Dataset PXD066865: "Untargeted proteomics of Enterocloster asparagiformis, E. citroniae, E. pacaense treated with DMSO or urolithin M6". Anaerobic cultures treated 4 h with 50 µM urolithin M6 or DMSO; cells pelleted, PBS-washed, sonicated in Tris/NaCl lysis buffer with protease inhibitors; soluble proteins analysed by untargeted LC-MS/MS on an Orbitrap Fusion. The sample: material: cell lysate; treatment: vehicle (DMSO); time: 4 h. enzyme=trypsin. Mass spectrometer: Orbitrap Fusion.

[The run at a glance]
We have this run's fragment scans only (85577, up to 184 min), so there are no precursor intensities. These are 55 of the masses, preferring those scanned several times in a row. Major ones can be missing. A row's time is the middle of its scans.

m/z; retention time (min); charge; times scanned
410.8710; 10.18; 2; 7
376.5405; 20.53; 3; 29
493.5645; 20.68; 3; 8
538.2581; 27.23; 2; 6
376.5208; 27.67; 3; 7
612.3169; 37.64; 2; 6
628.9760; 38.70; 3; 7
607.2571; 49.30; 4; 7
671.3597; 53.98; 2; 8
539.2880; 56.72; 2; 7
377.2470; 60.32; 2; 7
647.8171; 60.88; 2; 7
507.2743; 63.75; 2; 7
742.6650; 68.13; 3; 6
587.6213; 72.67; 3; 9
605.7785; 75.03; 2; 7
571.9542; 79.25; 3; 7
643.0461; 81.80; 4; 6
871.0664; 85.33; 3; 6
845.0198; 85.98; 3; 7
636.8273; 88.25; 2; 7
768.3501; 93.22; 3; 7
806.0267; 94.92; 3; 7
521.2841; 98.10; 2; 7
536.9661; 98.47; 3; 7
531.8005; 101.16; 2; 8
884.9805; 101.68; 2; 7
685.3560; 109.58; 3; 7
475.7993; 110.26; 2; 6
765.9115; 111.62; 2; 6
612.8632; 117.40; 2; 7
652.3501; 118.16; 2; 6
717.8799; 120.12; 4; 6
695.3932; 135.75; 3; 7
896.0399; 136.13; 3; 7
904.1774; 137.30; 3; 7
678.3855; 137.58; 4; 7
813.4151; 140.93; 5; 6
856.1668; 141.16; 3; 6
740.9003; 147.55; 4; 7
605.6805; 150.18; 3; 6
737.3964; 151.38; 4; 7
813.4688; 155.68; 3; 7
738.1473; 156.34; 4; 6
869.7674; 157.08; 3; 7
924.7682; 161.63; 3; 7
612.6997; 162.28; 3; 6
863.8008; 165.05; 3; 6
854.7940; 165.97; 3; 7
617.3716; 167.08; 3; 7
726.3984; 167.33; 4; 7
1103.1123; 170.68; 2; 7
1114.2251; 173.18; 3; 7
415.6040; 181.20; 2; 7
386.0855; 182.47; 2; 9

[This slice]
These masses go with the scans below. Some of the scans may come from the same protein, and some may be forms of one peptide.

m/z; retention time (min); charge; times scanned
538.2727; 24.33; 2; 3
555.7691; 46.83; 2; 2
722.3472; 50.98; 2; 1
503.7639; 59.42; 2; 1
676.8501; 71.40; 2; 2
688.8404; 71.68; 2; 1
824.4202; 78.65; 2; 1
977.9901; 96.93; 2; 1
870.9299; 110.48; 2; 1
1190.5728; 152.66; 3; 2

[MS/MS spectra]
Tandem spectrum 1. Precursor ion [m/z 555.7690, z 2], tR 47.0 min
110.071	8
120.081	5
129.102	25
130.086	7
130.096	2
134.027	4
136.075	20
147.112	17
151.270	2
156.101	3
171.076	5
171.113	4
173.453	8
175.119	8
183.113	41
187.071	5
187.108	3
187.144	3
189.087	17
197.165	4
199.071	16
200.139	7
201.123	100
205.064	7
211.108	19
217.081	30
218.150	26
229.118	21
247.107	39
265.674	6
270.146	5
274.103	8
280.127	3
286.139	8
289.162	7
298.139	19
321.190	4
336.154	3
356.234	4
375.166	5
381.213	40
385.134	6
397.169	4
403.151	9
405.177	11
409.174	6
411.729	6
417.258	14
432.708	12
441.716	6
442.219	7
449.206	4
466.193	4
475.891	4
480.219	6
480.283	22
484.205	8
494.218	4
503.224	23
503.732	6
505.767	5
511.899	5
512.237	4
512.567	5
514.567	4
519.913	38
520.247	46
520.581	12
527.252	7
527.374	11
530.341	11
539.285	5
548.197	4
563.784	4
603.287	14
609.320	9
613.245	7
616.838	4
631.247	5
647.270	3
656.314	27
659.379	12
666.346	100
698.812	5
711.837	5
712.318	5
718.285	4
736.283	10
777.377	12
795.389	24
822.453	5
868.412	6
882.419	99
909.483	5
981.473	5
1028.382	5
Leading candidate: EVSEGEVYAK
Estimated confidence: 99%
Peak identities: 147.112: y_1, 218.150: y_2, 381.213: y_3, 480.283: y_4, 609.320: y_5, 666.346: y_6, 795.389: y_7, 882.419: y_8, 441.716: y_8^2, 229.118: b_2, 129.102: y_1-H2O, 130.086: y_1-NH3, 200.139: y_2-H2O, 777.377: y_7-H2O, 432.708: y_8-H2O^2, 211.108: b_2-H2O, 298.139: b_3-H2O, 484.205: b_5-H2O, 613.245: b_6-H2O, 712.318: b_7-H2O, 201.123: a_2, 187.071: internal-EG, 187.108: internal-VS, 189.087: internal-SE-CO, 199.071: internal-SE-H2O, 217.081: internal-SE, 274.103: internal-SEG, 286.139: internal-GEV, 449.206: internal-GEVY, 136.075: Y immonium

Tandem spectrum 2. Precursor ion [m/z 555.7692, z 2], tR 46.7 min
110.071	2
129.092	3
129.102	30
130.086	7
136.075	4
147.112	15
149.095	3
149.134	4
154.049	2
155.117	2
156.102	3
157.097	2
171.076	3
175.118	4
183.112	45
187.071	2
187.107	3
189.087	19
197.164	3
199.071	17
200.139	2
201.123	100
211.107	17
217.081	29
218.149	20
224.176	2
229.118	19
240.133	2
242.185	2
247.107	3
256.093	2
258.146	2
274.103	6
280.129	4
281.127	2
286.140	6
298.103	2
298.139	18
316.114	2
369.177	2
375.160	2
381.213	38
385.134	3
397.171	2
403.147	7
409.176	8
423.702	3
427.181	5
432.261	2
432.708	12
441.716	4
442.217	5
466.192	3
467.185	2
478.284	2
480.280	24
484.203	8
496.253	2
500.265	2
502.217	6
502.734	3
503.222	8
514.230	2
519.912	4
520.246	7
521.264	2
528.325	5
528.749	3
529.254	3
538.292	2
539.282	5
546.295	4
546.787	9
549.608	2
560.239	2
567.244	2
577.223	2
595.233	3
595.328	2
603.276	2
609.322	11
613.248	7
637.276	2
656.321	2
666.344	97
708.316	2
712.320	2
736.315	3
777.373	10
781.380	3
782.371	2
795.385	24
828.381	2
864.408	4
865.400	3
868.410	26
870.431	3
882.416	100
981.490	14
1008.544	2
The same precursor as scan 1 and at about the same time. Recurring here: scan 1's y_2, y_3, y_4, y_5, y_6, y_7, y_8 and y_8^2.
Leading candidate: EVSEGEVYAK
Estimated confidence: 99%
Peak identities: 147.112: y_1, 218.149: y_2, 381.213: y_3, 480.280: y_4, 609.322: y_5, 666.344: y_6, 795.385: y_7, 882.416: y_8, 441.716: y_8^2, 981.490: y_9, 229.118: b_2, 502.217: b_5, 129.102: y_1-H2O, 130.086: y_1-NH3, 200.139: y_2-H2O, 777.373: y_7-H2O, 864.408: y_8-H2O, 865.400: y_8-NH3, 432.708: y_8-H2O^2, 211.107: b_2-H2O, 298.139: b_3-H2O, 427.181: b_4-H2O, 484.203: b_5-H2O, 613.248: b_6-H2O, 712.320: b_7-H2O, 201.123: a_2, 187.071: internal-EG, 187.107: internal-VS, 189.087: internal-SE-CO, 199.071: internal-SE-H2O, 217.081: internal-SE, 256.093: internal-SEG-H2O, 274.103: internal-SEG, 286.140: internal-GEV, 298.103: internal-EGE-H2O, 316.114: internal-EGE, 403.147: internal-SEGE, 136.075: Y immonium

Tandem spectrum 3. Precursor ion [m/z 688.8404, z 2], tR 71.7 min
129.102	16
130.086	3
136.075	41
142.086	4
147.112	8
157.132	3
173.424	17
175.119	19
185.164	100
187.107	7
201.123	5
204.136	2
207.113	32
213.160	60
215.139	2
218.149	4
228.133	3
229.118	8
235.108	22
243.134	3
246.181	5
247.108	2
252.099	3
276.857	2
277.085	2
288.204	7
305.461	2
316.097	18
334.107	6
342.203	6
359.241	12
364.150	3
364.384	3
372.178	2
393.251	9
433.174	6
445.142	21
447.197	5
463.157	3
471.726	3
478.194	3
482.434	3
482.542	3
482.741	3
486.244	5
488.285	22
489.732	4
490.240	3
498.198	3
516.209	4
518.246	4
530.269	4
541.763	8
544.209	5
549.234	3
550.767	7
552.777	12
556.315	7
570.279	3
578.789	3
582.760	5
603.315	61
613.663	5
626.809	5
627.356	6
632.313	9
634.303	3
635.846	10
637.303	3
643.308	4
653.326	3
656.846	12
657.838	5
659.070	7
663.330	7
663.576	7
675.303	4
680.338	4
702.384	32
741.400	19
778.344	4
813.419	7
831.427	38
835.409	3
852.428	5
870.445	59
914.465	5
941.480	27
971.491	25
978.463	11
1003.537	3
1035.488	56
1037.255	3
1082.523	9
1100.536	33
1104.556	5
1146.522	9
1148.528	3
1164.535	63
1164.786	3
Leading candidate: LVEGM(+15.99)EVDEAIR
Estimated confidence: 99%
Peak identities: 175.119: y_1, 288.204: y_2, 359.241: y_3, 488.285: y_4, 603.315: y_5, 702.384: y_6, 831.427: y_7, 978.463: y_8, 489.732: y_8^2, 1035.488: y_9, 518.246: y_9^2, 1164.535: y_10, 582.760: y_10^2, 632.313: y_11^2, 213.160: b_2, 342.203: b_3, 675.303: b_6, 813.419: y_7-H2O, 914.465: y_8-CH4SO, 971.491: y_9-CH4SO, 486.244: y_9-CH4SO^2, 1146.522: y_10-H2O, 550.767: y_10-CH4SO^2, 185.164: a_2, 656.846: parent-CH4SO^2, 680.338: parent-NH3^2, 201.123: internal-VE-CO, 229.118: internal-VE, 277.085: internal-M(+15.99)E, 316.097: internal-EGM(+15.99)-H2O, 334.107: internal-EGM(+15.99), 433.174: internal-VEGM(+15.99)

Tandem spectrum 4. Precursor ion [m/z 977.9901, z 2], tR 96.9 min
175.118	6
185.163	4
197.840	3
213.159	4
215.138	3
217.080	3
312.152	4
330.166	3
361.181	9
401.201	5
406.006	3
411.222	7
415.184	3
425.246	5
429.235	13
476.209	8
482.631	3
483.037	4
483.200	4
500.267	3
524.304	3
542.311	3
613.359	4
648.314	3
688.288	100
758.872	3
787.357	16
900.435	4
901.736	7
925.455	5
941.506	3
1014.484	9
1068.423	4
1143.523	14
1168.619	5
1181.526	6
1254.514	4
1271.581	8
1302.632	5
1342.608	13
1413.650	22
Leading candidate: VIDTIAAQENLVPDDADR
Estimated confidence: 99%
Peak identities: 175.118: y_1, 361.181: y_3, 476.209: y_4, 688.288: y_6, 787.357: y_7, 900.435: y_8, 1014.484: y_9, 1143.523: y_10, 1271.581: y_11, 1342.608: y_12, 1413.650: y_13, 213.159: b_2, 429.235: b_4, 542.311: b_5, 613.359: b_6, 1168.619: b_11, 411.222: b_4-H2O, 524.304: b_5-H2O, 185.163: a_2, 215.138: internal-TI, 217.080: internal-DT, 312.152: internal-VPD, 330.166: internal-IDT, 401.201: internal-DTIA

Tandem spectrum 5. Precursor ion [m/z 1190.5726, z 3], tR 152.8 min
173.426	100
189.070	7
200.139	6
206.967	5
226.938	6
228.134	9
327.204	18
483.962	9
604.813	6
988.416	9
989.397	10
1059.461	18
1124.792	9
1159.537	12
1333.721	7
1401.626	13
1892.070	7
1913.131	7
Leading candidate: unassigned

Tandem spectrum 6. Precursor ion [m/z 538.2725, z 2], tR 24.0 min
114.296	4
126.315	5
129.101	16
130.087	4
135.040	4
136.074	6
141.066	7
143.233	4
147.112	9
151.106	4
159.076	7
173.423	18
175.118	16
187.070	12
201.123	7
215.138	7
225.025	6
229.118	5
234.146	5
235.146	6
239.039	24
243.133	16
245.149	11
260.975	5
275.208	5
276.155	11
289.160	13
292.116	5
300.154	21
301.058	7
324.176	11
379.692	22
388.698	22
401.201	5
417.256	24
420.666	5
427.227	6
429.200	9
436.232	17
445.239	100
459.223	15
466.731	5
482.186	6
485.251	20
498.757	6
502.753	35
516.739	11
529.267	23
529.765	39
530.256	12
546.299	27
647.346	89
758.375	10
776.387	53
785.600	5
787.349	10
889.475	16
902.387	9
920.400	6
Leading candidate: ADLETEKNR
Estimated confidence: 99%
Peak identities: 175.118: y_1, 289.160: y_2, 417.256: y_3, 546.299: y_4, 647.346: y_5, 324.176: y_5^2, 776.387: y_6, 388.698: y_6^2, 889.475: y_7, 445.239: y_7^2, 502.753: y_8^2, 187.070: b_2, 300.154: b_3, 429.200: b_4, 758.375: y_6-H2O, 379.692: y_6-H2O^2, 436.232: y_7-H2O^2, 159.076: a_2, 401.201: a_4, 529.267: parent-H2O^2, 201.123: internal-DL-CO, 215.138: internal-LE-CO, 229.118: internal-DL, 243.133: internal-LE

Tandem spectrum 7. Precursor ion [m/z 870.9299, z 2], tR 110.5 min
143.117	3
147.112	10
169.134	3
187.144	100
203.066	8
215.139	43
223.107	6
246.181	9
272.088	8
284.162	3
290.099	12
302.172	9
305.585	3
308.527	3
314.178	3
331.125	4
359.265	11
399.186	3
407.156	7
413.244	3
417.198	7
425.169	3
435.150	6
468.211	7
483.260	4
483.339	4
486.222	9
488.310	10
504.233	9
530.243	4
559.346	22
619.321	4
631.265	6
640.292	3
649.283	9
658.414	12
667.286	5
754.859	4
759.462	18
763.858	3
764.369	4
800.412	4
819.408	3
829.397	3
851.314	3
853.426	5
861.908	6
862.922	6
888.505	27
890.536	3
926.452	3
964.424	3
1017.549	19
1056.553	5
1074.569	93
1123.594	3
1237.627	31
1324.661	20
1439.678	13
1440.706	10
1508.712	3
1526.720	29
Leading candidate: TLSDSYGEETVAELVK
Estimated confidence: 99%
Peak identities: 147.112: y_1, 246.181: y_2, 359.265: y_3, 488.310: y_4, 559.346: y_5, 658.414: y_6, 759.462: y_7, 888.505: y_8, 1017.549: y_9, 1074.569: y_10, 1237.627: y_11, 619.321: y_11^2, 1324.661: y_12, 1439.678: y_13, 1526.720: y_14, 763.858: y_14^2, 215.139: b_2, 302.172: b_3, 417.198: b_4, 504.233: b_5, 667.286: b_6, 1056.553: y_10-H2O, 1508.712: y_14-H2O, 754.859: y_14-H2O^2, 284.162: b_3-H2O, 399.186: b_4-H2O, 486.222: b_5-H2O, 649.283: b_6-H2O, 187.144: a_2, 203.066: internal-SD, 272.088: internal-SDS-H2O, 290.099: internal-SDS

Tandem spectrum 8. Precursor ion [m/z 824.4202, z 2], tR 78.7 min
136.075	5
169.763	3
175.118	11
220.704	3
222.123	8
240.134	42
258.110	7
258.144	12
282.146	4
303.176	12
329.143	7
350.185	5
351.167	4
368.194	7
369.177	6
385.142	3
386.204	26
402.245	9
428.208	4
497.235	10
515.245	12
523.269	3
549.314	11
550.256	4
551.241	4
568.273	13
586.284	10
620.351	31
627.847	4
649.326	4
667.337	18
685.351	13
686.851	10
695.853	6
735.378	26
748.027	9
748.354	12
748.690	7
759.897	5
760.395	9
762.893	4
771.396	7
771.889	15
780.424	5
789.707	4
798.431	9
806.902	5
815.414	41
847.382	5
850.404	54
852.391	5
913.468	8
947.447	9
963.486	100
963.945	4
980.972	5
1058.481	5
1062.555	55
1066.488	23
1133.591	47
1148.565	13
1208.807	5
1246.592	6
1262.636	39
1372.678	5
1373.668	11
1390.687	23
Leading candidate: EKQEAVLDDAFVQR
Estimated confidence: 99%
Peak identities: 175.118: y_1, 303.176: y_2, 402.245: y_3, 549.314: y_4, 620.351: y_5, 735.378: y_6, 850.404: y_7, 963.486: y_8, 1062.555: y_9, 1133.591: y_10, 1262.636: y_11, 1390.687: y_12, 695.853: y_12^2, 759.897: y_13^2, 258.144: b_2, 386.204: b_3, 515.245: b_4, 586.284: b_5, 685.351: b_6, 798.431: b_7, 913.468: b_8, 1246.592: b_11, 523.269: y_9-NH3^2, 1372.678: y_12-H2O, 1373.668: y_12-NH3, 686.851: y_12-H2O^2, 240.134: b_2-H2O, 368.194: b_3-H2O, 369.177: b_3-NH3, 497.235: b_4-H2O, 568.273: b_5-H2O, 667.337: b_6-H2O, 780.424: b_7-H2O, 815.414: parent-H2O^2, 258.110: internal-QE, 329.143: internal-QEA, 760.395: y_13^2 M+1

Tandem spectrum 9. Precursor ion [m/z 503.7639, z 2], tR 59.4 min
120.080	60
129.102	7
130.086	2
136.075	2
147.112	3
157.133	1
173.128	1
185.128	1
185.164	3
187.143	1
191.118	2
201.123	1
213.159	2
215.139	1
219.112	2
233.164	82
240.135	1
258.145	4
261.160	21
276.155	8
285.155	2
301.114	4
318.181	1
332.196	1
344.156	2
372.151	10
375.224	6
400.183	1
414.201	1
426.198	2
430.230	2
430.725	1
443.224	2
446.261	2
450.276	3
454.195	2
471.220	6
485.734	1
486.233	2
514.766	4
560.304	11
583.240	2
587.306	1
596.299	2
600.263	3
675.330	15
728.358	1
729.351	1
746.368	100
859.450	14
Leading candidate: FLADNAVEK
Estimated confidence: 99%
Peak identities: 147.112: y_1, 276.155: y_2, 375.224: y_3, 446.261: y_4, 560.304: y_5, 675.330: y_6, 746.368: y_7, 859.450: y_8, 430.230: y_8^2, 261.160: b_2, 332.196: b_3, 129.102: y_1-H2O, 130.086: y_1-NH3, 258.145: y_2-H2O, 728.358: y_7-H2O, 233.164: a_2, 157.133: internal-LA-CO, 185.128: internal-LA, 285.155: internal-NAV, 301.114: internal-ADN, 372.151: internal-ADNA, 400.183: internal-DNAV, 414.201: internal-LADN, 120.080: F immonium

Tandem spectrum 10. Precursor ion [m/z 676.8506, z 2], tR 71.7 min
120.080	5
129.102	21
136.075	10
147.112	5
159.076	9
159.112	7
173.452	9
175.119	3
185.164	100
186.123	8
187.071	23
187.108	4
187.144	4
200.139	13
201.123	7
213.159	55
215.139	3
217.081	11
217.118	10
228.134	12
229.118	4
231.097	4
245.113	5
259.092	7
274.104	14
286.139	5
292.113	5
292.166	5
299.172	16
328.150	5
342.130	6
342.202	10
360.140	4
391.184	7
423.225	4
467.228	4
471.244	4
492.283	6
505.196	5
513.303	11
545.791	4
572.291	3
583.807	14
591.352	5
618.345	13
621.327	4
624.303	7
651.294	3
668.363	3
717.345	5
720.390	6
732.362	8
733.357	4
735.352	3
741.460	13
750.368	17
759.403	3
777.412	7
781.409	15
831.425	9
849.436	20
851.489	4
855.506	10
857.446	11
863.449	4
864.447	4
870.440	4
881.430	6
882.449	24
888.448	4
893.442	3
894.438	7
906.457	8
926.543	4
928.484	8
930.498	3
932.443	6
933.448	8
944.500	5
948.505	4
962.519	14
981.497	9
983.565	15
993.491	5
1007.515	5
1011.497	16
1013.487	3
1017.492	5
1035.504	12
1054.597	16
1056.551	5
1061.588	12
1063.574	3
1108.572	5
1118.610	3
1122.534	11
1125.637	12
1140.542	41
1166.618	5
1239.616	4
Leading candidate: IVEETYKVVGES
Estimated confidence: 99%
Peak identities: 292.113: y_3, 391.184: y_4, 618.345: y_6, 781.409: y_7, 882.449: y_8, 1011.497: y_9, 1140.542: y_10, 1239.616: y_11, 213.159: b_2, 342.202: b_3, 471.244: b_4, 572.291: b_5, 735.352: b_6, 863.449: b_7, 962.519: b_8, 1061.588: b_9, 1118.610: b_10, 217.081: y_2-H2O, 274.104: y_3-H2O, 864.447: y_8-H2O, 993.491: y_9-H2O, 1122.534: y_10-H2O, 717.345: b_6-H2O, 423.225: b_7-H2O^2, 944.500: b_8-H2O, 185.164: a_2, 159.076: internal-GE-CO, 187.071: internal-GE, 201.123: internal-VE-CO, 229.118: internal-VE, 231.097: internal-ET, 259.092: internal-EE, 286.139: internal-VGE, 292.166: internal-YK, 342.130: internal-EET-H2O, 360.140: internal-EET, 492.283: internal-TYKV, 136.075: Y immonium

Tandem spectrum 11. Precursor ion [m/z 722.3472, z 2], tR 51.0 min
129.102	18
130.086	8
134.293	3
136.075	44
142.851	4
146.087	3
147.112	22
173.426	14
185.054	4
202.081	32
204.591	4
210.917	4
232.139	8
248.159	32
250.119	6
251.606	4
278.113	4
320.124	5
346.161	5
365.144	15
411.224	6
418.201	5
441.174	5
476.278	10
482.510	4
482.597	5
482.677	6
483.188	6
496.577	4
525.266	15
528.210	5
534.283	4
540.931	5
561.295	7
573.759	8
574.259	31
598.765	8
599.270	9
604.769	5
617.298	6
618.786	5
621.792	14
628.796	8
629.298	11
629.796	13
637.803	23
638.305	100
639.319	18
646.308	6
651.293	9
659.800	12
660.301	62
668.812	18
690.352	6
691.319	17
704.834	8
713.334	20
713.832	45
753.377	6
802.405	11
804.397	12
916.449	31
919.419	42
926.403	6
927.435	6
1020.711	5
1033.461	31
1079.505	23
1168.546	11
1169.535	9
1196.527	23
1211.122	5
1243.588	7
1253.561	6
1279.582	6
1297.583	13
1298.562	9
Leading candidate: RYNQELDNYTK
Estimated confidence: 99%
Peak identities: 147.112: y_1, 248.159: y_2, 411.224: y_3, 525.266: y_4, 753.377: y_6, 691.319: b_5, 346.161: b_5^2, 804.397: b_6, 919.419: b_7, 1033.461: b_8, 1196.527: b_9, 598.765: b_9^2, 1297.583: b_10, 129.102: y_1-H2O, 130.086: y_1-NH3, 1279.582: b_10-H2O, 713.334: parent-H2O^2, 713.832: parent-NH3^2, 136.075: Y immonium, 599.270: b_9^2 M+1
Looks chimeric with: SNYYNYYSNKK [z=2] - 202.081: b_2, 365.144: b_3, 476.278: y_4, 528.210: b_4, 802.405: y_6, 916.449: y_7, 1079.505: y_8

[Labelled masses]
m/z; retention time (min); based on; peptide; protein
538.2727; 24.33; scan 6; ADLETEKNR; tig
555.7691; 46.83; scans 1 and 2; EVSEGEVYAK; tig
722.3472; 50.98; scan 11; RYNQELDNYTK; tig
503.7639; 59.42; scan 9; FLADNAVEK; tig
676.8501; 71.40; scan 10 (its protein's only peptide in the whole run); IVEETYKVVGES; 2Fe-2S iron-sulfur cluster-binding domain protein (C0CUS9) (rests on one peptide)
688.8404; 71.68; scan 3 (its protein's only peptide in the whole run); LVEGM(+15.99)EVDEAIR; ribonucleoside-diphosphate reductase (C0CUP8) (rests on one peptide)
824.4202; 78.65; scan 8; EKQEAVLDDAFVQR; tig
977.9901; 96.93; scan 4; VIDTIAAQENLVPDDADR; tig
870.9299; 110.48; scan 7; TLSDSYGEETVAELVK; tig
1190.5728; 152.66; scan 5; unlabelled; -

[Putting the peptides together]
- Scans 1, 2, 4, 6, 7, 8, 9 and 11: 7 peptides of peptidylprolyl isomerase (tig, C0DAE6, [Clostridium] asparagiforme). These scans cover residues 41-50, 152-165, 181-189, 219-229, 269-286, 299-314 and 321-329 of its 367 residues.